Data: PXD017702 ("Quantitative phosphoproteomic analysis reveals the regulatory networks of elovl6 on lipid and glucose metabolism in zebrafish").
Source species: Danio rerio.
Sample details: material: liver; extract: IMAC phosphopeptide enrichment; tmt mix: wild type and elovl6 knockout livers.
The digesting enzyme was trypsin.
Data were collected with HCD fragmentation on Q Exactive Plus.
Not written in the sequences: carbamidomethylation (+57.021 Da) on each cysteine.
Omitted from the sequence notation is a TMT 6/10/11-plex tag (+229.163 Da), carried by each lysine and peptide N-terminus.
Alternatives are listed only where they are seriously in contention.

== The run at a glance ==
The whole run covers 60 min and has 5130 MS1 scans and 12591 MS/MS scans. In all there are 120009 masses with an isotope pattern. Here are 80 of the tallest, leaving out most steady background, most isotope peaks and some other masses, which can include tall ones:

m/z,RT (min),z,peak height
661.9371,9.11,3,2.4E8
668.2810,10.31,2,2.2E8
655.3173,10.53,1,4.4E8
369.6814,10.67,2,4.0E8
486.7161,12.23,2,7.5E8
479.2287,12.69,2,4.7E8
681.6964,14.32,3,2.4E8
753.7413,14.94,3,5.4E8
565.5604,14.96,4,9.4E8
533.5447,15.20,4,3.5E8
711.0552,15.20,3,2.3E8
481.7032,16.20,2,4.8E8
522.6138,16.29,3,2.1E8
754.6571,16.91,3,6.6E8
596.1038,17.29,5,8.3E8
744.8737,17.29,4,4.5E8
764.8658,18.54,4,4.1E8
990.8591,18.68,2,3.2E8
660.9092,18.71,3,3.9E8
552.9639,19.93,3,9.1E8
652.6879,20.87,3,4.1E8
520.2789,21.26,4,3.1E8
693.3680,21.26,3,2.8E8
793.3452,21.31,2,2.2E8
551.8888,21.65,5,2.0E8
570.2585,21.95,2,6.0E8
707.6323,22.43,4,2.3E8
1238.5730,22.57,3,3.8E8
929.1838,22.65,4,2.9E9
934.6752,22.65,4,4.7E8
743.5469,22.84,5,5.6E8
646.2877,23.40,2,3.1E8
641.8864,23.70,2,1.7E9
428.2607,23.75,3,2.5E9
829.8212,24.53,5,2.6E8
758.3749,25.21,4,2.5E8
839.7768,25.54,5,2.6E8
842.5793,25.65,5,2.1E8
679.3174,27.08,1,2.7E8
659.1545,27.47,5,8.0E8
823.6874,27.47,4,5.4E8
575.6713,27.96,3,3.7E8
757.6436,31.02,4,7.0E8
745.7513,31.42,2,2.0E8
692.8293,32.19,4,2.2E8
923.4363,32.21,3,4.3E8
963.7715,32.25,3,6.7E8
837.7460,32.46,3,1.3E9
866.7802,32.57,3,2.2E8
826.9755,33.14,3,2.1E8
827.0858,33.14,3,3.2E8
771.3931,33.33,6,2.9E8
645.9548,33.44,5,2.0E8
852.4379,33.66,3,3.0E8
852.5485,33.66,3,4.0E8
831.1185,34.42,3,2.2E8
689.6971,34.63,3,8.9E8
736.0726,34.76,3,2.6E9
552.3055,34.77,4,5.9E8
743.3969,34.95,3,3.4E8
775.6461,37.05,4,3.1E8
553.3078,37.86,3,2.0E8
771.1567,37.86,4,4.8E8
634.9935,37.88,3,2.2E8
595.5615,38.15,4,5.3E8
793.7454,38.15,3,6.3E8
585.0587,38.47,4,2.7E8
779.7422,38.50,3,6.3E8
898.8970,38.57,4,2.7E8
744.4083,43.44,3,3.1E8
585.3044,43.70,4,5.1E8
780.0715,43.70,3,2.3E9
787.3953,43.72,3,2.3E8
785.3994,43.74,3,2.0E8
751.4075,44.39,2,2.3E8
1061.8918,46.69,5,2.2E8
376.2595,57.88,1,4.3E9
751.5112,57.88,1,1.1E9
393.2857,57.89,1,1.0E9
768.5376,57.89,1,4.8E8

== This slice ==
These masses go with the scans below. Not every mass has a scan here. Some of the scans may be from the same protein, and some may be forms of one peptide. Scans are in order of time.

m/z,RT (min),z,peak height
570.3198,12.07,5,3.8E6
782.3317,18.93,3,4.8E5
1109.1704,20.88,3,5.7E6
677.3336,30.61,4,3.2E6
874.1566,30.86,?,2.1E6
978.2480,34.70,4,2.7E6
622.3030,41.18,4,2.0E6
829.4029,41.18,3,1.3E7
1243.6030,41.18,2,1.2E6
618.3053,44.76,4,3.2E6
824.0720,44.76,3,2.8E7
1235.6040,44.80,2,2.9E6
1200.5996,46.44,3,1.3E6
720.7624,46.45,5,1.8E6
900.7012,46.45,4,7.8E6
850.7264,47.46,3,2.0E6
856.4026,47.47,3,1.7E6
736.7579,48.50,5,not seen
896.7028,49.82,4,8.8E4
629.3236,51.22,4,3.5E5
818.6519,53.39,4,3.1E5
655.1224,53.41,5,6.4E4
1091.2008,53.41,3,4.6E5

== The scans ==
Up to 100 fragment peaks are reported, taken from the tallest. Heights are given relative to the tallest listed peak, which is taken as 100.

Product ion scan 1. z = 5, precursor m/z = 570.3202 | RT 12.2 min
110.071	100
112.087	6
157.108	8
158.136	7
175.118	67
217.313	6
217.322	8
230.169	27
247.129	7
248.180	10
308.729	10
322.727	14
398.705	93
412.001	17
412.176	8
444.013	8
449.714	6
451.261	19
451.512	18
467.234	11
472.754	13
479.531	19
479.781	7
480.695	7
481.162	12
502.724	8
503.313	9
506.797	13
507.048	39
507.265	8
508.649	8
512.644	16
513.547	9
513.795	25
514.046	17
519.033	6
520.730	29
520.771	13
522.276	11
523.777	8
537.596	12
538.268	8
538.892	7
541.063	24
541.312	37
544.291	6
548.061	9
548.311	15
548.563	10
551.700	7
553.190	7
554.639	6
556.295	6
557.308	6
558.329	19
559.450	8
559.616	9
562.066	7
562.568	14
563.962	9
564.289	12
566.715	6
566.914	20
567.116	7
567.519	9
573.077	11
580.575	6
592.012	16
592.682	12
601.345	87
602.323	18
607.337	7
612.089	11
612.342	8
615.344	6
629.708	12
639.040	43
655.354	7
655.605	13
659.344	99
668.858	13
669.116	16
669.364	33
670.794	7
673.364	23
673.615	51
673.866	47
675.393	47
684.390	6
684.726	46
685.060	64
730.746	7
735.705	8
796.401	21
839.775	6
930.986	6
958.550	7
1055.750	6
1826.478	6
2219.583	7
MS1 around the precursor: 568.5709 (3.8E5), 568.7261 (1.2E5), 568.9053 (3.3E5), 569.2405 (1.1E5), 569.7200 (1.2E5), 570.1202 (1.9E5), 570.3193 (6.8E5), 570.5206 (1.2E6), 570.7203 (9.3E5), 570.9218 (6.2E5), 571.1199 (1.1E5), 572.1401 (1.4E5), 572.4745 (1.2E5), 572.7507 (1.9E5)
Matched peaks: 175.118 (y1), 602.323 (y5), 659.344 (y6), 796.401 (y7), 398.705 (y7++), 467.234 (y8++), 523.777 (y9++), 557.308 (y12+++), 322.727 (b2++), 512.644 (b9+++), 558.329 (b10+++), 601.345 (b11+++), 639.040 (b12+++), 684.726 (b13+++), 157.108 (y1-H2O), 566.715 (precursor-H2O^5), 566.914 (precursor-NH3^5), 110.071 (immonium H), 112.087 (immonium R-NH3), 230.169 (cleaved tag), 567.116 (precursor-NH3^5 iso1), 685.060 (b13+++ iso1)
Plausible peptides:
- GKPGGEGHKHELHHGAQLDR (near certain)
Source protein: Hemopexin (hpx, Q6PHG2)

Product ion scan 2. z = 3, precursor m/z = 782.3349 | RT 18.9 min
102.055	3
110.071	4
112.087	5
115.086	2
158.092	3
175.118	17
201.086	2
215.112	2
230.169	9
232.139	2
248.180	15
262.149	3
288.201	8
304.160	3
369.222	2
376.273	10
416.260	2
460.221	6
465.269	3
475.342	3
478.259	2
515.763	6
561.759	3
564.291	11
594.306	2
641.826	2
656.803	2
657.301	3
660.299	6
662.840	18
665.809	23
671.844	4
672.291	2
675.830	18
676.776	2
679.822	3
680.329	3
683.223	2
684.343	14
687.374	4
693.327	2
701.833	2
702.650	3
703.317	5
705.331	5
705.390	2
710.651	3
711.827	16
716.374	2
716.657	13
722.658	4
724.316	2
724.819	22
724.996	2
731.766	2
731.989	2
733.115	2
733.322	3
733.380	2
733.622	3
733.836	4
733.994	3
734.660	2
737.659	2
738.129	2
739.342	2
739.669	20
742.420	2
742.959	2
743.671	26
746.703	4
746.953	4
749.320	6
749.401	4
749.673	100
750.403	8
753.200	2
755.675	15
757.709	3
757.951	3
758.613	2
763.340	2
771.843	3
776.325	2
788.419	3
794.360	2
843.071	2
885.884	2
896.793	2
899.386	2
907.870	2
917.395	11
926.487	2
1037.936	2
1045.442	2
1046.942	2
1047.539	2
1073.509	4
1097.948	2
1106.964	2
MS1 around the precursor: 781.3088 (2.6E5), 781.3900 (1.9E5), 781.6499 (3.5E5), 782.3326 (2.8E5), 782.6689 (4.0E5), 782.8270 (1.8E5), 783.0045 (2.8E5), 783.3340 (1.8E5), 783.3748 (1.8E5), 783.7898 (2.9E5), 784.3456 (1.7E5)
Matched peaks: 175.118 (y1), 232.139 (y2), 416.260 (y4), 705.331 (y6), 665.809 (y11++), 907.870 (y15++), 460.221 (b2), 660.299 (b4), 158.092 (y1-NH3), 215.112 (y2-NH3), 656.803 (y11-H2O++), 657.301 (y11-NH3++), 794.360 (y14-H3PO4++), 917.395 (b7-H3PO4), 771.843 (b12-H3PO4++), 749.673 (precursor-H3PO4+++), 776.325 (precursor-H2O+++), 102.055 (immonium E), 112.087 (immonium R-NH3), 230.169 (cleaved tag)
Plausible peptides:
- DDAETSS(ph)PQREDCEALGR (likely)
- DDAETS(ph)SPQREDCEALGR (long shot)
- DDAET(ph)SSPQREDCEALGR (long shot)
The doubt is over which residue is modified.
Source protein: Uncharacterized protein zfhx2 isoform X1 (zfhx2, A0A8M1PYY4)

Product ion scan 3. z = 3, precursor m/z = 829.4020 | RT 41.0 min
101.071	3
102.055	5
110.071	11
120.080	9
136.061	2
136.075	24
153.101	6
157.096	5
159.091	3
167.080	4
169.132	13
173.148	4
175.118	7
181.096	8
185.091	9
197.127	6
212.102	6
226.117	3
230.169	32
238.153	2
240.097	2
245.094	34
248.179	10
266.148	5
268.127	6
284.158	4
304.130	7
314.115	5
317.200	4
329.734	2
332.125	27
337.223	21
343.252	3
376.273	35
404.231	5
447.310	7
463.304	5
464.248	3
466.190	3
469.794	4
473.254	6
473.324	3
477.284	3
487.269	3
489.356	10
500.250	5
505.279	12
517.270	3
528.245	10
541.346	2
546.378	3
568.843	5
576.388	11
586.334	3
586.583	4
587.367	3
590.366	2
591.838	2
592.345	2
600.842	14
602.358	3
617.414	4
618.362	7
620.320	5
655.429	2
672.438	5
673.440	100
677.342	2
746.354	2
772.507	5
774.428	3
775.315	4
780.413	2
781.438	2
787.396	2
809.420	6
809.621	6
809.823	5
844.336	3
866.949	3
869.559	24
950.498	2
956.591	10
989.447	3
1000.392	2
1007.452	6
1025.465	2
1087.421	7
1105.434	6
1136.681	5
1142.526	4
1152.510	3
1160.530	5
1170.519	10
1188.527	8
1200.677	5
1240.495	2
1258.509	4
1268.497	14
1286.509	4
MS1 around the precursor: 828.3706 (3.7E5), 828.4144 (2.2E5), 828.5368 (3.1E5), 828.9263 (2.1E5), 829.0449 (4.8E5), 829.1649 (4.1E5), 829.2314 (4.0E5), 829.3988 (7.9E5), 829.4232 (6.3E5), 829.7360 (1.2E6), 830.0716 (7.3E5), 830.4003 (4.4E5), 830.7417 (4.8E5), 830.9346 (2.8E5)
Matched peaks: 376.273 (y1), 489.356 (y2), 576.388 (y3), 673.440 (y4), 337.223 (y4++), 772.507 (y5), 869.559 (y6), 956.591 (y7), 1200.677 (y9), 600.842 (y9++), 317.200 (b1), 404.231 (b2), 775.315 (b5), 1286.509 (b10), 655.429 (y4-H2O), 469.794 (y7-H2O++), 1136.681 (y9-CH4SO), 568.843 (y9-CH4SO++), 591.838 (y9-H2O++), 473.254 (b3-H3PO4), 620.320 (b4-H3PO4), 677.342 (b5-H3PO4), 844.336 (b6-H2O), 1025.465 (b9-H3PO4), 1105.434 (b9-H2O), 1188.527 (b10-H3PO4), 1268.497 (b10-H2O), 1258.509 (a10), 157.096 (internal-SP-CO), 167.080 (internal-SP-H2O), 169.132 (internal-PV-CO), 185.091 (internal-SP), 197.127 (internal-PV), 245.094 (internal-PM(ox)), 266.148 (internal-SPV-H2O), 284.158 (internal-SPV), 314.115 (internal-PM(ox)S-H2O), 332.125 (internal-PM(ox)S), 528.245 (internal-PM(ox)SPV), 120.080 (immonium F), 136.075 (immonium Y), 230.169 (cleaved tag), 592.345 (y9-H2O++ iso1)
Plausible peptides:
- SSS(ph)FGSSSSYPM(ox)SPVPSIK (very likely)
- SS(ph)SFGSSSSYPM(ox)SPVPSIK (long shot)
The doubt is over which residue is modified.
Source protein: Plectin (pleca, A0A8M9P1W1)

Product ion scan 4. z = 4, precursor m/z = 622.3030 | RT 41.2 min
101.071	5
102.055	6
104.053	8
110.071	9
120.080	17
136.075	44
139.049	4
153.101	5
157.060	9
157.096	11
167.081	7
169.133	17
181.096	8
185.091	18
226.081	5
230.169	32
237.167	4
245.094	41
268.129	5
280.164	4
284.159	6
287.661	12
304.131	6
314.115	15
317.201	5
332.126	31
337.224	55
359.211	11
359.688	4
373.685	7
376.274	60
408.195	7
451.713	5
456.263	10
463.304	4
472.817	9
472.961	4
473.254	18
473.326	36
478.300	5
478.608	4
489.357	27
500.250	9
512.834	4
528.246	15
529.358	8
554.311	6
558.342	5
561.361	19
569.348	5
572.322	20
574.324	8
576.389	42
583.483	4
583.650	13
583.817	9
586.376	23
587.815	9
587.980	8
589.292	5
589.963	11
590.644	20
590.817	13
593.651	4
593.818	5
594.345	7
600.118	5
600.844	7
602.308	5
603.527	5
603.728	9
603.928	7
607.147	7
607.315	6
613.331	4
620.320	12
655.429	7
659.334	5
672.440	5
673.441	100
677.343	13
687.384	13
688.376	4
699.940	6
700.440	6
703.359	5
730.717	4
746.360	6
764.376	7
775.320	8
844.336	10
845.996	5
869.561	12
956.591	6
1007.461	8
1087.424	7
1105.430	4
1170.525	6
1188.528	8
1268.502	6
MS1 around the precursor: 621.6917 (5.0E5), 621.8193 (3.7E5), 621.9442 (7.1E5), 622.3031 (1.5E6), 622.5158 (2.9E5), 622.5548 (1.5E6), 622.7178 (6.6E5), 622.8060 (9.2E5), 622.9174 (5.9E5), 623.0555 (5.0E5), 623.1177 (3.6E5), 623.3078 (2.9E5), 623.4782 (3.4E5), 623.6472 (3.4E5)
Matched peaks: 376.274 (y1), 489.357 (y2), 576.389 (y3), 673.441 (y4), 337.224 (y4++), 869.561 (y6), 956.591 (y7), 600.844 (y9++), 317.201 (b1), 775.320 (b5), 655.429 (y4-H2O), 473.254 (b3-H3PO4), 620.320 (b4-H3PO4), 677.343 (b5-H3PO4), 764.376 (b6-H3PO4), 844.336 (b6-H2O), 1105.430 (b9-H2O), 1188.528 (b10-H3PO4), 1268.502 (b10-H2O), 284.159 (internal-SPV), 314.115 (internal-PM(ox)S-H2O), 332.126 (internal-PM(ox)S), 528.246 (internal-PM(ox)SPV), 104.053 (immonium M), 120.080 (immonium F), 136.075 (immonium Y), 230.169 (cleaved tag)
Plausible peptides:
- SSS(ph)FGSSSSYPM(ox)SPVPSIK (toss-up)
- SS(ph)SFGSSSSYPM(ox)SPVPSIK (toss-up)
The doubt is over which residue is modified.
Source protein: Plectin (pleca, A0A8M9P1W1)

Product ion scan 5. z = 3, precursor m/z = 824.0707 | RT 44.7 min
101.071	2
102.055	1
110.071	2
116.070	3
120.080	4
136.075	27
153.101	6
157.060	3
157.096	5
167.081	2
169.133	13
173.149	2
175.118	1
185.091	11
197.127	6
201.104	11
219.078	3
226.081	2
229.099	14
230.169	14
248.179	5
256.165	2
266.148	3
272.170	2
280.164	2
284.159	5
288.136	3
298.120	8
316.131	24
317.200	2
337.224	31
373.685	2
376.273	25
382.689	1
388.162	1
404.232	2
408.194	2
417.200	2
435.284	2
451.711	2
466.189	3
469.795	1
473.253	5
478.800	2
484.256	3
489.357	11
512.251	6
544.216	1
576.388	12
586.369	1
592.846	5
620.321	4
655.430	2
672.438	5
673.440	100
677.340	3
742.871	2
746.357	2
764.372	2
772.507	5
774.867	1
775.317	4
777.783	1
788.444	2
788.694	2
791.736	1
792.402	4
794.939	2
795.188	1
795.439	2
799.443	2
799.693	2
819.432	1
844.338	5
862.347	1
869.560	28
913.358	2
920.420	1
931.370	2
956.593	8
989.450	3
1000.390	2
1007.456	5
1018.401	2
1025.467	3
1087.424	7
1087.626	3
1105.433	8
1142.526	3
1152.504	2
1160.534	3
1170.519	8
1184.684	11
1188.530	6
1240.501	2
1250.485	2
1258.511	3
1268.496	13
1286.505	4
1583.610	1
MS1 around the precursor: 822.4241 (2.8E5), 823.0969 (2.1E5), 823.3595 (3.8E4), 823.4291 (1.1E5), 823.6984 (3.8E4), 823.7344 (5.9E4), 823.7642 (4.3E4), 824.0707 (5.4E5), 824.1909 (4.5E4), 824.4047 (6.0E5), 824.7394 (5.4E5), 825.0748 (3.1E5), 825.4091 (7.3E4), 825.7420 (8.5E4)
Compared with scan 3, the neutral mass is about 15.99 Da lighter. Shared peaks include that scan's y1, y2, y3, y4, y4++, y5, y6 and y7. Shifted by that mass, divided by the ion's charge: scan 3's y9 to 1184.684, y9++ to 592.846.
Matched peaks: 376.273 (y1), 489.357 (y2), 576.388 (y3), 673.440 (y4), 337.224 (y4++), 772.507 (y5), 869.560 (y6), 435.284 (y6++), 956.593 (y7), 478.800 (y7++), 1087.626 (y8), 1184.684 (y9), 592.846 (y9++), 317.200 (b1), 404.232 (b2), 775.317 (b5), 862.347 (b6), 1286.505 (b10), 655.430 (y4-H2O), 469.795 (y7-H2O++), 473.253 (b3-H3PO4), 620.321 (b4-H3PO4), 677.340 (b5-H3PO4), 764.372 (b6-H3PO4), 844.338 (b6-H2O), 931.370 (b7-H2O), 1018.401 (b8-H2O), 1025.467 (b9-H3PO4), 1105.433 (b9-H2O), 1188.530 (b10-H3PO4), 1268.496 (b10-H2O), 1583.610 (b13-H2O), 1258.511 (a10), 157.096 (internal-SP-CO), 167.081 (internal-SP-H2O), 169.133 (internal-PV-CO), 185.091 (internal-SP), 197.127 (internal-PV), 201.104 (internal-PM-CO), 219.078 (internal-MS), 229.099 (internal-PM), 266.148 (internal-SPV-H2O), 284.159 (internal-SPV), 298.120 (internal-PMS-H2O), 316.131 (internal-PMS), 512.251 (internal-PMSPV), 120.080 (immonium F), 136.075 (immonium Y), 230.169 (cleaved tag)
Plausible peptides:
- SSS(ph)FGSSSSYPMSPVPSIK (very likely)
- SS(ph)SFGSSSSYPMSPVPSIK (long shot)
The doubt is over which residue is modified.
Source protein: Plectin (pleca, A0A8M9P1W1)

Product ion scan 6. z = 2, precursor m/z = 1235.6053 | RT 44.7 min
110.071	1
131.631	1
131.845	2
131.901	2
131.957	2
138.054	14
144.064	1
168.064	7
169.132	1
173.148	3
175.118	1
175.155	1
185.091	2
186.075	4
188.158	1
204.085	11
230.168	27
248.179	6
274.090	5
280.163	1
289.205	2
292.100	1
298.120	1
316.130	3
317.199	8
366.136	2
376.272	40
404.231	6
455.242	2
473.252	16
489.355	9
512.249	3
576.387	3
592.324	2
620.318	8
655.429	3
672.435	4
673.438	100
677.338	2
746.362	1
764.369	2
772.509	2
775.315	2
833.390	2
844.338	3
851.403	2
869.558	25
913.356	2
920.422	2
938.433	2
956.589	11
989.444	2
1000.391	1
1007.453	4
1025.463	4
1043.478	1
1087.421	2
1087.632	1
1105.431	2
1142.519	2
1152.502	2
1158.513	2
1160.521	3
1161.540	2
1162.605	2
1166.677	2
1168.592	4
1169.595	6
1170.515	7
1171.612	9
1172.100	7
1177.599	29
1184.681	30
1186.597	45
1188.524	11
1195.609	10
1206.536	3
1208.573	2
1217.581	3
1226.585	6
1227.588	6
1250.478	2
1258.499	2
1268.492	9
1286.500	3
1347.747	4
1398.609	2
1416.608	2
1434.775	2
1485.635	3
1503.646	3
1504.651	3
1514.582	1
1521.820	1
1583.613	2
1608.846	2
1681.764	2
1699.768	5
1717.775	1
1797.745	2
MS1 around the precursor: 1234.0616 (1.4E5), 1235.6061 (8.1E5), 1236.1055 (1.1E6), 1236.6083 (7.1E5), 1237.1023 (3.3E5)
Same neutral mass as scan 5, in a different charge state and at about the same time. Recurring here: scan 5's y2, y3, y4, y5, y6, y7, y8 and y9.
Matched peaks: 376.272 (y1), 489.355 (y2), 576.387 (y3), 673.438 (y4), 772.509 (y5), 869.558 (y6), 956.589 (y7), 1087.632 (y8), 1184.681 (y9), 1347.747 (y10), 1434.775 (y11), 1608.846 (y13), 317.199 (b1), 404.231 (b2), 775.315 (b5), 1286.500 (b10), 1514.582 (b12), 1797.745 (b15), 655.429 (y4-H2O), 1166.677 (y9-H2O), 473.252 (b3-H3PO4), 620.318 (b4-H3PO4), 677.338 (b5-H3PO4), 764.369 (b6-H3PO4), 844.338 (b6-H2O), 851.403 (b7-H3PO4), 938.433 (b8-H3PO4), 1025.463 (b9-H3PO4), 1105.431 (b9-H2O), 1188.524 (b10-H3PO4), 1268.492 (b10-H2O), 1416.608 (b12-H3PO4), 1503.646 (b13-H3PO4), 1583.613 (b13-H2O), 1699.768 (b15-H3PO4), 289.205 (a1), 1186.597 (precursor-H3PO4++), 1226.585 (precursor-H2O++), 185.091 (internal-SP), 298.120 (internal-PMS-H2O), 316.130 (internal-PMS), 512.249 (internal-PMSPV), 230.168 (cleaved tag), 1504.651 (b13-H3PO4 iso1)
Plausible peptides:
- SSS(ph)FGSSSSYPMSPVPSIK (near certain)
Source protein: Plectin (pleca, A0A8M9P1W1)

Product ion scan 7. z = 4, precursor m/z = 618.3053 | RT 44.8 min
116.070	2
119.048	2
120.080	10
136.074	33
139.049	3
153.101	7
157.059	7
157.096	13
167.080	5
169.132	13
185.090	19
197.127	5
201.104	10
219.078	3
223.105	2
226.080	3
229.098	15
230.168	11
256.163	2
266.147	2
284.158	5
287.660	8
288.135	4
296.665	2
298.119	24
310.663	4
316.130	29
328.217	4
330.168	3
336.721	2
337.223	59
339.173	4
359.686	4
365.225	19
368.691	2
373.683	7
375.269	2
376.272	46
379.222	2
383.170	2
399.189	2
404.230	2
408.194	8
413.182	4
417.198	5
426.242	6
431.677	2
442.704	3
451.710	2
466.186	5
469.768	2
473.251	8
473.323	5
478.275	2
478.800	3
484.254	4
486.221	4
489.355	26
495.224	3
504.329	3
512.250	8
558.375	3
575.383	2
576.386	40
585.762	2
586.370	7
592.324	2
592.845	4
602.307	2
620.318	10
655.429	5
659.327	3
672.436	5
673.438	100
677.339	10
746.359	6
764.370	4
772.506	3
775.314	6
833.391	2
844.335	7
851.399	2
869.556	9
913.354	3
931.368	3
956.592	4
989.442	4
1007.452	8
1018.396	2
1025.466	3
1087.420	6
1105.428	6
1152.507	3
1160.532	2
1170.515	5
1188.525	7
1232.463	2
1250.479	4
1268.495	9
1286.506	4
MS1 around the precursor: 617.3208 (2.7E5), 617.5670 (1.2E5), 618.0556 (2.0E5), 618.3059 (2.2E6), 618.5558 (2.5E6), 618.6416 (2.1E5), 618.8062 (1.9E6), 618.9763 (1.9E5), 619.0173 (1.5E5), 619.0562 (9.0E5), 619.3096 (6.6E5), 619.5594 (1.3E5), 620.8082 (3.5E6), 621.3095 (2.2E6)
The same neutral mass as scan 5, in a different charge state and at about the same time. The peaks in common include scan 5's y3, y4, y4++, y5, y6, y7, y7++ and y9++.
Matched peaks: 376.272 (y1), 489.355 (y2), 576.386 (y3), 673.438 (y4), 337.223 (y4++), 772.506 (y5), 869.556 (y6), 956.592 (y7), 478.800 (y7++), 592.845 (y9++), 404.230 (b2), 775.314 (b5), 1286.506 (b10), 558.375 (y3-H2O), 655.429 (y4-H2O), 328.217 (y4-H2O++), 473.251 (b3-H3PO4), 620.318 (b4-H3PO4), 677.339 (b5-H3PO4), 764.370 (b6-H3PO4), 844.335 (b6-H2O), 851.399 (b7-H3PO4), 931.368 (b7-H2O), 1018.396 (b8-H2O), 1025.466 (b9-H3PO4), 1105.428 (b9-H2O), 1188.525 (b10-H3PO4), 1268.495 (b10-H2O), 157.096 (internal-SP-CO), 167.080 (internal-SP-H2O), 169.132 (internal-PV-CO), 185.090 (internal-SP), 197.127 (internal-PV), 201.104 (internal-PM-CO), 219.078 (internal-MS), 229.098 (internal-PM), 266.147 (internal-SPV-H2O), 284.158 (internal-SPV), 298.119 (internal-PMS-H2O), 316.130 (internal-PMS), 413.182 (internal-PMSP), 512.250 (internal-PMSPV), 120.080 (immonium F), 136.074 (immonium Y), 230.168 (cleaved tag)
Plausible peptides:
- SSS(ph)FGSSSSYPMSPVPSIK (very likely)
- SS(ph)SFGSSSSYPMSPVPSIK (long shot)
The doubt is over which residue is modified.
Source protein: Plectin (pleca, A0A8M9P1W1)

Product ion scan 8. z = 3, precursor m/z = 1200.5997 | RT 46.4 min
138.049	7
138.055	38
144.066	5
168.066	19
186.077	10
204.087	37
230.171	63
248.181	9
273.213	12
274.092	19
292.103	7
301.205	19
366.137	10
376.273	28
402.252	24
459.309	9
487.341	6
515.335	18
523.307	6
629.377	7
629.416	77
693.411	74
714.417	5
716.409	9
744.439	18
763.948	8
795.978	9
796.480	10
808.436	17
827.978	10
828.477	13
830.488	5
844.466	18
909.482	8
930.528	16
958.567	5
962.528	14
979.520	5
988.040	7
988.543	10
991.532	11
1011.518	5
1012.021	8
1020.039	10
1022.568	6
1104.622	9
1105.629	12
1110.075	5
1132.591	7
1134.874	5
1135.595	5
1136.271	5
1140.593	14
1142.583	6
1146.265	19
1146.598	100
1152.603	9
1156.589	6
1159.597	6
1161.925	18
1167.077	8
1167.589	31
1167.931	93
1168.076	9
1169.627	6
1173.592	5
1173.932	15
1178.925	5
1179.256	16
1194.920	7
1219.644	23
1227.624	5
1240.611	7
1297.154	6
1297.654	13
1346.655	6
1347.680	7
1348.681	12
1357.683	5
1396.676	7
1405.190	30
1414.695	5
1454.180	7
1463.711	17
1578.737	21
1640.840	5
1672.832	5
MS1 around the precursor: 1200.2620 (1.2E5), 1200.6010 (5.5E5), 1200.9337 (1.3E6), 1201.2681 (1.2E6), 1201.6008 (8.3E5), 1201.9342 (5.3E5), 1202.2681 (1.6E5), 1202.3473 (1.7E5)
Matched peaks: 376.273 (y1), 523.307 (y2), 693.411 (y4), 808.436 (y5), 909.482 (y6), 1022.568 (y7), 1169.627 (y8), 763.948 (y9++), 827.978 (y10++), 1011.518 (y13++), 301.205 (b1), 402.252 (b2), 515.335 (b3), 629.377 (b4), 716.409 (b5), 844.466 (b6), 991.532 (b7), 1104.622 (b8), 1219.644 (b9), 1348.681 (b10), 1463.711 (b11), 1578.737 (b12), 1396.676 (b20++), 1454.180 (b21++), 459.309 (y2-CH4SO), 629.416 (y4-CH4SO), 744.439 (y5-CH4SO), 958.567 (y7-CH4SO), 1152.603 (y8-NH3), 795.978 (y10-CH4SO++), 962.528 (y13-H3PO4++), 979.520 (y13-CH4SO++), 1020.039 (y14-H3PO4++), 1167.077 (b17-H3PO4++), 1240.611 (b18-H3PO4++), 1297.154 (b19-H3PO4++), 1347.680 (b20-H3PO4++), 1405.190 (b21-H3PO4++), 273.213 (a1), 487.341 (a3), 1167.931 (precursor-H3PO4+++), 1179.256 (precursor-CH4SO+++), 1194.920 (precursor-NH3+++), 230.171 (cleaved tag), 796.480 (y10-CH4SO++ iso1), 828.477 (y10++ iso1), 1012.021 (y13++ iso1), 1105.629 (b8 iso1), 1297.654 (b19-H3PO4++ iso1)
Plausible peptides:
- ATINSQFLDEDDAES(ph)QKFLTN(deam)GLM(ox)K (very likely)
Source protein: Sodium-coupled neutral amino acid transporter 4 isoform X1 (slc38a4, A0AC58J6E0)

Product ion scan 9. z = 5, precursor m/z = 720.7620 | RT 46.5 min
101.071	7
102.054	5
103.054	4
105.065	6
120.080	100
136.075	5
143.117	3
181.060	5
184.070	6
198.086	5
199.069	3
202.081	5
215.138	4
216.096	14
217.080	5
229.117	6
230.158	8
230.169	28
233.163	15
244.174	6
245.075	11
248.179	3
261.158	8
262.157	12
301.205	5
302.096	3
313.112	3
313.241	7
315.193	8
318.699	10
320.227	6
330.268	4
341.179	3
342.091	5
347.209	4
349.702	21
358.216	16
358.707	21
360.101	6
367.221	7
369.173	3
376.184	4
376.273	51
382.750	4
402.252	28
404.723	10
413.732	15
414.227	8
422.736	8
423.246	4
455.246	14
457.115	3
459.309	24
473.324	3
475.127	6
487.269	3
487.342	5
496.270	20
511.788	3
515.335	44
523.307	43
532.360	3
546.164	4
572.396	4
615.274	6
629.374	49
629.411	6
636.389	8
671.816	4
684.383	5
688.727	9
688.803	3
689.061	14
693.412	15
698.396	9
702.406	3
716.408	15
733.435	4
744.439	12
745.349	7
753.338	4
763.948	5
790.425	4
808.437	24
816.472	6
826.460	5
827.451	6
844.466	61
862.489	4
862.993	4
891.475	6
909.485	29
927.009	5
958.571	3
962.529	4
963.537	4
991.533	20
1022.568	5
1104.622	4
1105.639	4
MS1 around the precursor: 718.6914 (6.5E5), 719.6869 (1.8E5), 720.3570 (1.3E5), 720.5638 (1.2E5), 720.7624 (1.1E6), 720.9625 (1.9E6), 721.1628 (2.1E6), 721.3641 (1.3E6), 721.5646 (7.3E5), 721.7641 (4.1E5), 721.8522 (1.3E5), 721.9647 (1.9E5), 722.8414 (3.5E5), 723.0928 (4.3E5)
The same neutral mass as scan 8, at another charge and at about the same time. Shared peaks include scan 8's b8, y1, y2, y4, y5, y6, y7 and y9++.
Matched peaks: 376.273 (y1), 523.307 (y2), 262.157 (y2++), 636.389 (y3), 318.699 (y3++), 693.412 (y4), 347.209 (y4++), 808.437 (y5), 404.723 (y5++), 909.485 (y6), 455.246 (y6++), 1022.568 (y7), 511.788 (y7++), 763.948 (y9++), 301.205 (b1), 402.252 (b2), 515.335 (b3), 629.374 (b4), 716.408 (b5), 844.466 (b6), 991.533 (b7), 1104.622 (b8), 459.309 (y2-CH4SO), 230.158 (y2-CH4SO++), 572.396 (y3-CH4SO), 629.411 (y4-CH4SO), 744.439 (y5-CH4SO), 891.475 (y6-H2O), 423.246 (y6-CH4SO++), 958.571 (y7-CH4SO), 1105.639 (y8-CH4SO), 862.489 (y11-H3PO4++), 927.009 (y12-H3PO4++), 962.529 (y13-H3PO4++), 698.396 (b5-H2O), 826.460 (b6-H2O), 487.342 (a3), 816.472 (a6), 963.537 (a7), 184.070 (internal-NS-H2O), 198.086 (internal-SQ-H2O), 199.069 (internal-TN(deam)-H2O), 202.081 (internal-NS), 215.138 (internal-TI), 216.096 (internal-SQ), 217.080 (internal-TN(deam)), 229.117 (internal-LD), 233.163 (internal-FL-CO), 245.075 (internal-DE), 261.158 (internal-FL), 302.096 (internal-DDA), 342.091 (internal-DED-H2O), 360.101 (internal-DED), 376.184 (internal-FLD), 475.127 (internal-DEDD), 101.071 (immonium Q), 102.054 (immonium E), 120.080 (immonium F), 230.169 (cleaved tag), 862.993 (y11-H3PO4++ iso1)
Plausible peptides:
- ATINSQFLDEDDAES(ph)QKFLTN(deam)GLM(ox)K (very likely)
Source protein: Sodium-coupled neutral amino acid transporter 4 isoform X1 (slc38a4, A0AC58J6E0)

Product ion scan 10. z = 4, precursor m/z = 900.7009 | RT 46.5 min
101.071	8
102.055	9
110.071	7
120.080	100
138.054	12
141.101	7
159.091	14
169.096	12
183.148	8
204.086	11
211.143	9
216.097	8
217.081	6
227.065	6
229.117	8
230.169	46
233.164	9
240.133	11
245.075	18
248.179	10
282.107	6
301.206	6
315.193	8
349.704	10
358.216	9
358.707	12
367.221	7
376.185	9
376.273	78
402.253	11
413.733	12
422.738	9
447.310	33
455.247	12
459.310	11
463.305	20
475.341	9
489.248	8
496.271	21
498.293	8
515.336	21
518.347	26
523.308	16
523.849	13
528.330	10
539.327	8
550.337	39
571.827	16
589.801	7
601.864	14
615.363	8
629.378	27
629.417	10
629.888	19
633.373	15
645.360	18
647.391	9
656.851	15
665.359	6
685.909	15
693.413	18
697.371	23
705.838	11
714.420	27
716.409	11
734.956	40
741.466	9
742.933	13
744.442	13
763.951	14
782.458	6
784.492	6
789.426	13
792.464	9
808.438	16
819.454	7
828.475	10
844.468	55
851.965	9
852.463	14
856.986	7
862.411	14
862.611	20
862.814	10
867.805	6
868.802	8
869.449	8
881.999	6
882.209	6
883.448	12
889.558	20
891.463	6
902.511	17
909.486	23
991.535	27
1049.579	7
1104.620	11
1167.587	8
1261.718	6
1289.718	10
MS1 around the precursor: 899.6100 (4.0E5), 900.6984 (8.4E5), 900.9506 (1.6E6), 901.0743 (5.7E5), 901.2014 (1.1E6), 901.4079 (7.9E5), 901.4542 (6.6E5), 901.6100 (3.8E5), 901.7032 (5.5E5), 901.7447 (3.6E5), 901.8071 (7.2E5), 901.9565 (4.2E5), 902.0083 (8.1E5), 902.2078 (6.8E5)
Same neutral mass as scan 9, in a different charge state and at about the same time. Shared peaks include that scan's b8, y1, y2, y4, y5, y6, y6++ and y9++.
Matched peaks: 376.273 (y1), 523.308 (y2), 693.413 (y4), 808.438 (y5), 909.486 (y6), 455.247 (y6++), 763.951 (y9++), 301.206 (b1), 402.253 (b2), 515.336 (b3), 629.378 (b4), 716.409 (b5), 844.468 (b6), 991.535 (b7), 1104.620 (b8), 459.310 (y2-CH4SO), 629.417 (y4-CH4SO), 744.442 (y5-CH4SO), 376.185 (internal-FLD), 101.071 (immonium Q), 102.055 (immonium E), 120.080 (immonium F), 230.169 (cleaved tag)
Plausible peptides:
- ATINSQFLDEDDAES(ph)QKFLTN(deam)GLM(ox)K (very likely)
Source protein: Sodium-coupled neutral amino acid transporter 4 isoform X1 (slc38a4, A0AC58J6E0)

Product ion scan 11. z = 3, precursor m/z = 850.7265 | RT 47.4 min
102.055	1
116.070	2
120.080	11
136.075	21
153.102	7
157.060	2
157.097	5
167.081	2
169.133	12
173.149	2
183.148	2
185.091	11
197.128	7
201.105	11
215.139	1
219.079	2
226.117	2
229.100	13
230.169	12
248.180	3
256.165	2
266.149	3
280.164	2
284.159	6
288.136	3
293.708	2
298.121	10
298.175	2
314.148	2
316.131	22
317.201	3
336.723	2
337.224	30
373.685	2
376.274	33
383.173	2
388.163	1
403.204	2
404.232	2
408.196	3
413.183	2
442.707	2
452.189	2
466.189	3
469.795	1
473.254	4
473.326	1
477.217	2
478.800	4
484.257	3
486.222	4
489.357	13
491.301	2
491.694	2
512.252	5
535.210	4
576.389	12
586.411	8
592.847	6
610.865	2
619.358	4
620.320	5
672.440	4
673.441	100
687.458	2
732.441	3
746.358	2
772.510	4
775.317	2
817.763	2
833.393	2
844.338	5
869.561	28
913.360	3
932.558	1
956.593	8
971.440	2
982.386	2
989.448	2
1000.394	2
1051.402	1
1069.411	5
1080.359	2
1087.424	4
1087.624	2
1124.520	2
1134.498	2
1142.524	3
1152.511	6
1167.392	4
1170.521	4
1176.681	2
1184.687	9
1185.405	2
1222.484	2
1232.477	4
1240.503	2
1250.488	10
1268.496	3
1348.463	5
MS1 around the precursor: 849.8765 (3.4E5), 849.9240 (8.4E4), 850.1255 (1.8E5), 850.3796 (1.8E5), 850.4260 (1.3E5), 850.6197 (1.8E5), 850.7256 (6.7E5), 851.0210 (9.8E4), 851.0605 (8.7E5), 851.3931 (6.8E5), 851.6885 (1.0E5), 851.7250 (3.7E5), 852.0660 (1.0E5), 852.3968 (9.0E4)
Relative to scan 6, the neutral mass is about 79.96 Da heavier. Shared peaks include scan 6's y2, y3, y4, y5, y6, y7, y8 and y9.
Matched peaks: 376.274 (y1), 489.357 (y2), 576.389 (y3), 673.441 (y4), 337.224 (y4++), 772.510 (y5), 869.561 (y6), 956.593 (y7), 478.800 (y7++), 1087.624 (y8), 1184.687 (y9), 592.847 (y9++), 317.201 (b1), 404.232 (b2), 775.317 (b5), 469.795 (y7-H2O++), 473.254 (b3-H3PO4), 620.320 (b4-H3PO4), 844.338 (b6-H3PO4), 1185.405 (b9-H2O), 1268.496 (b10-H3PO4), 1348.463 (b10-H2O), 157.097 (internal-SP-CO), 167.081 (internal-SP-H2O), 169.133 (internal-PV-CO), 185.091 (internal-SP), 197.128 (internal-PV), 201.105 (internal-PM-CO), 219.079 (internal-MS), 229.100 (internal-PM), 266.149 (internal-SPV-H2O), 280.164 (internal-PSI-H2O), 284.159 (internal-SPV), 298.121 (internal-PMS-H2O), 298.175 (internal-PSI), 316.131 (internal-PMS), 413.183 (internal-PMSP), 512.252 (internal-PMSPV), 120.080 (immonium F), 136.075 (immonium Y), 230.169 (cleaved tag)
Plausible peptides:
- SSS(ph)FGS(ph)SSSYPMSPVPSIK (likely)
- SSS(ph)FGSS(ph)SSYPMSPVPSIK (long shot)
The doubt is over which residue is modified.
Source protein: Plectin (pleca, A0A8M9P1W1)

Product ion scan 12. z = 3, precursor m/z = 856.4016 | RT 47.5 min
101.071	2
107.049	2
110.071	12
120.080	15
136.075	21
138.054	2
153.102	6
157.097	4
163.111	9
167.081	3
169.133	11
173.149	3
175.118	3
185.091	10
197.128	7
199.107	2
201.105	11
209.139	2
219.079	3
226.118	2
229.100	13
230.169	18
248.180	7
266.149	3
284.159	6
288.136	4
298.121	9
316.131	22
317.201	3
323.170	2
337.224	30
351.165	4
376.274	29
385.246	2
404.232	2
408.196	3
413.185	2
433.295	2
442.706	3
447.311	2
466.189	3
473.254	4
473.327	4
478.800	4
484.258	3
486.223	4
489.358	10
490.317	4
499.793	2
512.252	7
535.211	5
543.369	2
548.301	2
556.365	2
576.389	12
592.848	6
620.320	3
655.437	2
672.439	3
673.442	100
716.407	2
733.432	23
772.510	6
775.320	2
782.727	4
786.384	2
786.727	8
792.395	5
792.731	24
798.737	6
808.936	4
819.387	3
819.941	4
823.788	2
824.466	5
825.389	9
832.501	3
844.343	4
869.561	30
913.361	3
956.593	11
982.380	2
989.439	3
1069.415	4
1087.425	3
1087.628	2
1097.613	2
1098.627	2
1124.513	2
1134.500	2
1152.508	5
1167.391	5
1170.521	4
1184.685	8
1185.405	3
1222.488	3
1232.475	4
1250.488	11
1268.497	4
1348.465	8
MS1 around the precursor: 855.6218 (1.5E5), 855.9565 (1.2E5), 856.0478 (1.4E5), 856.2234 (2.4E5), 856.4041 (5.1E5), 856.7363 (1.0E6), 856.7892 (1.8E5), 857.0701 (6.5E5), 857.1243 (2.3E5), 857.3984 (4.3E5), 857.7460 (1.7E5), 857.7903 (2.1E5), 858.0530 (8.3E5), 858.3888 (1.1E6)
Matched peaks: 376.274 (y1), 489.358 (y2), 576.389 (y3), 673.442 (y4), 337.224 (y4++), 772.510 (y5), 869.561 (y6), 956.593 (y7), 478.800 (y7++), 317.201 (b1), 404.232 (b2), 775.320 (b5), 655.437 (y4-H2O), 473.254 (b3-H3PO4), 620.320 (b4-H3PO4), 844.343 (b6-H3PO4), 1185.405 (b9-H2O), 1268.497 (b10-H3PO4), 1348.465 (b10-H2O), 157.097 (internal-SP-CO), 167.081 (internal-SP-H2O), 169.133 (internal-PV-CO), 185.091 (internal-SP), 197.128 (internal-PV), 266.149 (internal-SPV-H2O), 284.159 (internal-SPV), 120.080 (immonium F), 136.075 (immonium Y), 230.169 (cleaved tag)
Plausible peptides:
- SSS(ph)FGS(ph)SSSYPM(ox)SPVPSIK picked at isotope +1 (likely)
- SSS(ph)FGSS(ph)SSYPM(ox)SPVPSIK picked at isotope +1 (long shot)
The doubt is over which residue is modified.
Source protein: Plectin (pleca, A0A8M9P1W1)

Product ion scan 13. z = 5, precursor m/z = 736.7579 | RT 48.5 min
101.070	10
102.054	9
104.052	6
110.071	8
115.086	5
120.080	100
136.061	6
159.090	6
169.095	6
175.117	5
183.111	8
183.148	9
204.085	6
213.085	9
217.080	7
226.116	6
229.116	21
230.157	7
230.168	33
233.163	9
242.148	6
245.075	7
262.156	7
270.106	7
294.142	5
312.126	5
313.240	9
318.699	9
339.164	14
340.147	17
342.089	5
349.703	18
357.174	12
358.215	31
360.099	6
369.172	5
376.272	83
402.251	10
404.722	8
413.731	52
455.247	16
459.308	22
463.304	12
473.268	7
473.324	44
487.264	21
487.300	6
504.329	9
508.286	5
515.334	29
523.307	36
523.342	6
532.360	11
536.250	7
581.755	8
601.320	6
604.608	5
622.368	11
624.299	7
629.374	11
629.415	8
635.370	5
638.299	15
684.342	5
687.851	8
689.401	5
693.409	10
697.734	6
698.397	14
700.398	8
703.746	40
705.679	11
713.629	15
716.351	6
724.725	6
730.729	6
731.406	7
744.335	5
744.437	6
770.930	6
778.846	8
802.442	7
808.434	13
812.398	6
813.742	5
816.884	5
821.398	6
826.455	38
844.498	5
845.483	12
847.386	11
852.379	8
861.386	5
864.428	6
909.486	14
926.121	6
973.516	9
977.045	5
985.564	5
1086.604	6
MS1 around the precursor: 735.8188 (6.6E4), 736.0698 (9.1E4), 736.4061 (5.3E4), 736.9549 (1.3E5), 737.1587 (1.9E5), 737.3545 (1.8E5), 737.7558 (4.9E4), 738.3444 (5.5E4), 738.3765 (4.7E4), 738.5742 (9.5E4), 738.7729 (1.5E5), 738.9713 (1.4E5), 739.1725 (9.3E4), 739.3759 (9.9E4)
Compared with scan 8, this peptide measures about 79.98 Da heavier. Shared peaks include scan 8's b2, b3, b4, y1, y2, y4, y5 and y6.
Matched peaks: 376.272 (y1), 523.307 (y2), 262.156 (y2++), 318.699 (y3++), 693.409 (y4), 808.434 (y5), 404.722 (y5++), 909.486 (y6), 455.247 (y6++), 402.251 (b2), 515.334 (b3), 629.374 (b4), 459.308 (y2-CH4SO), 230.157 (y2-CH4SO++), 629.415 (y4-CH4SO), 744.437 (y5-CH4SO), 845.483 (y6-CH4SO), 698.397 (b5-H3PO4), 826.455 (b6-H3PO4), 973.516 (b7-H3PO4), 1086.604 (b8-H3PO4), 342.089 (internal-DED-H2O), 360.099 (internal-DED), 101.070 (immonium Q), 102.054 (immonium E), 104.052 (immonium M), 120.080 (immonium F), 230.168 (cleaved tag)
Plausible peptides:
- ATINS(ph)QFLDEDDAES(ph)QKFLTN(deam)GLM(ox)K (very likely)
Source protein: Sodium-coupled neutral amino acid transporter 4 isoform X1 (slc38a4, A0AC58J6E0)

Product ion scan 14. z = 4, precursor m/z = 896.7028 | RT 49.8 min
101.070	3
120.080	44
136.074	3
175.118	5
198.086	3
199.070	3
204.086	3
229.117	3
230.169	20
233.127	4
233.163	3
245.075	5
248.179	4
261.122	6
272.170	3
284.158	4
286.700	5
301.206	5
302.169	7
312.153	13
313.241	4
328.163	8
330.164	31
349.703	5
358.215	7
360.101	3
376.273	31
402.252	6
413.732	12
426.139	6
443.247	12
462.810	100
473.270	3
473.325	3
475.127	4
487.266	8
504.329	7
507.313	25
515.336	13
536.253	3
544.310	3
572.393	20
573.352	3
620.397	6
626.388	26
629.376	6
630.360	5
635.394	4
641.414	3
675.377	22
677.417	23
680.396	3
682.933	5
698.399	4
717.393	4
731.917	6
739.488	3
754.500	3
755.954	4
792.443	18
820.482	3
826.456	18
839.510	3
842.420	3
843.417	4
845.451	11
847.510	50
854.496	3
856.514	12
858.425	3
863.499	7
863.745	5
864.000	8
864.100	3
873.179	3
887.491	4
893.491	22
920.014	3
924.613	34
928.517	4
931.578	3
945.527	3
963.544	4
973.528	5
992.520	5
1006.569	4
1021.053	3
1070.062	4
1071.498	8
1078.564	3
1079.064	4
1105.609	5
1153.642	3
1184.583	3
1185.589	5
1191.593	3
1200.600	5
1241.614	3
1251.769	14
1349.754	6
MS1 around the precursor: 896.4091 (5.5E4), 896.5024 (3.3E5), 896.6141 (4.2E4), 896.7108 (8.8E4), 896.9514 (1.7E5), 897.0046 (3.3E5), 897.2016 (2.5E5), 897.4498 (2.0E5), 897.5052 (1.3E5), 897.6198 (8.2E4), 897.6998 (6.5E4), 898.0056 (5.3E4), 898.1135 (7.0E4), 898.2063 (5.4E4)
Compared with scan 9, the neutral mass is about 15.99 Da lighter. Shared peaks include that scan's b1, b2, b3, b4 and y1. Shifted by that mass: that scan's y2 to 507.313, y3 to 620.397, y4 to 677.417, y5 to 792.443, y6 to 893.491.
Matched peaks: 376.273 (y1), 507.313 (y2), 620.397 (y3), 677.417 (y4), 792.443 (y5), 893.491 (y6), 1006.569 (y7), 1153.642 (y8), 755.954 (y9++), 863.499 (y11++), 963.544 (y13++), 1021.053 (y14++), 1078.564 (y15++), 1200.600 (y17++), 301.206 (b1), 402.252 (b2), 515.336 (b3), 629.376 (b4), 1071.498 (b7), 1184.583 (b8), 854.496 (y11-H2O++), 1191.593 (y17-H2O++), 698.399 (b5-H3PO4), 826.456 (b6-H3PO4), 973.528 (b7-H3PO4), 312.153 (internal-LTN(deam)-H2O), 330.164 (internal-LTN(deam)), 360.101 (internal-DED), 475.127 (internal-DEDD), 573.352 (internal-SQK), 101.070 (immonium Q), 120.080 (immonium F), 230.169 (cleaved tag), 864.000 (y11++ iso1), 1079.064 (y15++ iso1), 1185.589 (b8 iso1)
Plausible peptides:
- ATINS(ph)QFLDEDDAESQKFLTN(deam)GLMK (very likely)
Source protein: Sodium-coupled neutral amino acid transporter 4 isoform X1 (slc38a4, A0AC58J6E0)

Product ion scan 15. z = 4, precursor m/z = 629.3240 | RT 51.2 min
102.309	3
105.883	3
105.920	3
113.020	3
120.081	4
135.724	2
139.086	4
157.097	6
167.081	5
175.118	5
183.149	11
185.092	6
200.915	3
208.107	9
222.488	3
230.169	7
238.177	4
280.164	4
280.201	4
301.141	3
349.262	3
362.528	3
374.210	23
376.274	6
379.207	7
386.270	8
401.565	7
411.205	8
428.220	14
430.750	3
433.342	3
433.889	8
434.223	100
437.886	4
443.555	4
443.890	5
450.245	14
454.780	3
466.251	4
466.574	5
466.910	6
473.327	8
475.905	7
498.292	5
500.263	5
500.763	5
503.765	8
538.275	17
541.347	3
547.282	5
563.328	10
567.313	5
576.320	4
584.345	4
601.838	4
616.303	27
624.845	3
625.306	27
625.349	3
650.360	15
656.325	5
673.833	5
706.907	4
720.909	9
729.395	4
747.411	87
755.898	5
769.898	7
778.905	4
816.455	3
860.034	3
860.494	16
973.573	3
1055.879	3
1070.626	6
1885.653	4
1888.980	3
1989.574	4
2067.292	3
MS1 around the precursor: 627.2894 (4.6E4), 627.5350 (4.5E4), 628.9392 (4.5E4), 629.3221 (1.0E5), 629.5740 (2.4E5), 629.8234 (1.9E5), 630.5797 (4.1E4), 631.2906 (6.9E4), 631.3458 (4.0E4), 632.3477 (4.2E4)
Matched peaks: 175.118 (y1), 379.207 (y3), 450.245 (y4), 563.328 (y5), 650.360 (y6), 747.411 (y7), 374.210 (y7++), 860.494 (y8), 430.750 (y8++), 973.573 (y9), 1070.626 (y10), 584.345 (y11++), 386.270 (b1), 503.765 (b7++), 547.282 (b8++), 729.395 (y7-H2O), 466.251 (b6-H2O++), 454.780 (b7-H3PO4++), 498.292 (b8-H3PO4++), 538.275 (b8-H2O++), 625.306 (b10-H3PO4++), 673.833 (b11-H3PO4++), 778.905 (b13-H3PO4++), 157.097 (internal-PS-CO), 167.081 (internal-PS-H2O), 185.092 (internal-PS), 120.081 (immonium F), 230.169 (cleaved tag)
Plausible peptides:
- RPSVS(ph)LGSSS(ph)PPLLPSLAGFR (toss-up)
- RPS(ph)VSLGSSS(ph)PPLLPSLAGFR (long shot)
- RPSVS(ph)LGSS(ph)SPPLLPSLAGFR (long shot)
- RPS(ph)VSLGSS(ph)SPPLLPSLAGFR (long shot)
The doubt is over which residue is modified.
Source protein: Rho GTPase-activating protein 35 (arhgap35a, E7F8G5)

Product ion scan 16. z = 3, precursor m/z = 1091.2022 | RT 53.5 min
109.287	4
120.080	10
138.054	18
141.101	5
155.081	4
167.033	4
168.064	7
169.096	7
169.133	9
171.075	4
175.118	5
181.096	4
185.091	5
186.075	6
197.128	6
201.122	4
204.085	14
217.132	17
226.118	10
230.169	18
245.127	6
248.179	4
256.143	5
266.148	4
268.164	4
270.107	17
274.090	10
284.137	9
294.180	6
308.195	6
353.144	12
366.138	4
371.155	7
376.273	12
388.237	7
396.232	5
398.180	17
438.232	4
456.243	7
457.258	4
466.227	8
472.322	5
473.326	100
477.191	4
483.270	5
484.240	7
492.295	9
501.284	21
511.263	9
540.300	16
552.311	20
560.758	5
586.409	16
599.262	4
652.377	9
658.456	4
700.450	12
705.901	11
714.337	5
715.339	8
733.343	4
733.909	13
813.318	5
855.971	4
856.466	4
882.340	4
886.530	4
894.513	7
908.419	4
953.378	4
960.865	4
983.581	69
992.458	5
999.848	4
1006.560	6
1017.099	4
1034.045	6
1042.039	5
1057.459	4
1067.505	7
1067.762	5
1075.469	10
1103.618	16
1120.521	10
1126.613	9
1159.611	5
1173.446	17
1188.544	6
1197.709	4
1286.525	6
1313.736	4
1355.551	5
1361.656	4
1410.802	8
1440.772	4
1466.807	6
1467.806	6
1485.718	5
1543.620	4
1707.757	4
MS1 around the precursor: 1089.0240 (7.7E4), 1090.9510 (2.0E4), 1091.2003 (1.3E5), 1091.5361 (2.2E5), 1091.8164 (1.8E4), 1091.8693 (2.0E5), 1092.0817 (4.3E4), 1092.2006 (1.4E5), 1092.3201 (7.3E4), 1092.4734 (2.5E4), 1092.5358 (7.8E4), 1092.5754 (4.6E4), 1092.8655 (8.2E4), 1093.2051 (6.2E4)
Matched peaks: 376.273 (y1), 473.326 (y2), 586.409 (y3), 700.450 (y4), 886.530 (y5), 983.581 (y6), 492.295 (y6++), 1197.709 (y8), 1466.807 (y11), 733.909 (y11++), 855.971 (y13++), 388.237 (b2), 813.318 (b5), 1173.446 (b9), 1286.525 (b10), 457.258 (b3-H3PO4), 715.339 (b5-H3PO4), 882.340 (b6-H2O), 953.378 (b7-H2O), 1075.469 (b9-H3PO4), 1188.544 (b10-H3PO4), 1355.551 (b11-H2O), 1543.620 (b13-H2O), 270.107 (internal-PGD), 371.155 (internal-PGDT), 398.180 (internal-PWN), 484.240 (internal-PGDTL), 511.263 (internal-LPWN), 120.080 (immonium F), 230.169 (cleaved tag), 856.466 (y13++ iso1), 1467.806 (y11 iso1)
Plausible peptides:
- SAS(ph)EESASDLSTSPFPGDTLPWNLPK (very likely)
Source protein: Plectin (pleca, A0A8M9P1W1)

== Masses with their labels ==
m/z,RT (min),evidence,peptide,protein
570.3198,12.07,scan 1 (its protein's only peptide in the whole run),GKPGGEGHKHELHHGAQLDR,hpx (rests on one peptide)
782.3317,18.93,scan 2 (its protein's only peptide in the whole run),DDAETSS(ph)PQREDCEALGR (site uncertain),zfhx2 (rests on one peptide)
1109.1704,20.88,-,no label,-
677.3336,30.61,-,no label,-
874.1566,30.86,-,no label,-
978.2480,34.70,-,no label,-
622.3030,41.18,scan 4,SSS(ph)FGSSSSYPM(ox)SPVPSIK (site uncertain),pleca
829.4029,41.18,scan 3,SSS(ph)FGSSSSYPM(ox)SPVPSIK (site uncertain),pleca
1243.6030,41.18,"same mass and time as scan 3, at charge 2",SSS(ph)FGSSSSYPM(ox)SPVPSIK (site uncertain),pleca
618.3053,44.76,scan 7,SSS(ph)FGSSSSYPMSPVPSIK (site uncertain),pleca
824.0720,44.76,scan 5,SSS(ph)FGSSSSYPMSPVPSIK (site uncertain),pleca
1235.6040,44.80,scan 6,SSS(ph)FGSSSSYPMSPVPSIK,pleca
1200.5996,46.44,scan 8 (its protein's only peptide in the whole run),ATINSQFLDEDDAES(ph)QKFLTN(deam)GLM(ox)K,slc38a4 (rests on one peptide)
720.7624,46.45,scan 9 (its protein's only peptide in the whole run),ATINSQFLDEDDAES(ph)QKFLTN(deam)GLM(ox)K,slc38a4 (rests on one peptide)
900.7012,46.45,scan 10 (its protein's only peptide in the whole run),ATINSQFLDEDDAES(ph)QKFLTN(deam)GLM(ox)K,slc38a4 (rests on one peptide)
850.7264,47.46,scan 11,SSS(ph)FGS(ph)SSSYPMSPVPSIK (site uncertain),pleca
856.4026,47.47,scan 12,SSS(ph)FGS(ph)SSSYPM(ox)SPVPSIK picked at isotope +1 (site uncertain),pleca
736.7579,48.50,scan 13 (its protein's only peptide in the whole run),ATINS(ph)QFLDEDDAES(ph)QKFLTN(deam)GLM(ox)K,slc38a4 (rests on one peptide)
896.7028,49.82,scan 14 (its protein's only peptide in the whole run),ATINS(ph)QFLDEDDAESQKFLTN(deam)GLMK,slc38a4 (rests on one peptide)
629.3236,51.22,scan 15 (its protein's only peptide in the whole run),RPSVS(ph)LGSSS(ph)PPLLPSLAGFR (site uncertain),arhgap35a (rests on one peptide)
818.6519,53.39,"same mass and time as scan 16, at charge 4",SAS(ph)EESASDLSTSPFPGDTLPWNLPK,pleca
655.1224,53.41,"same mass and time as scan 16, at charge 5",SAS(ph)EESASDLSTSPFPGDTLPWNLPK,pleca
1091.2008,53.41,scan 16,SAS(ph)EESASDLSTSPFPGDTLPWNLPK,pleca

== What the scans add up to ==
- Scans 3, 4, 5, 6, 7, 11, 12 and 16: 2 peptides of Plectin (pleca, A0A8M9P1W1). These scans cover residues 172-197 and 4449-4467 of its 4778 residues.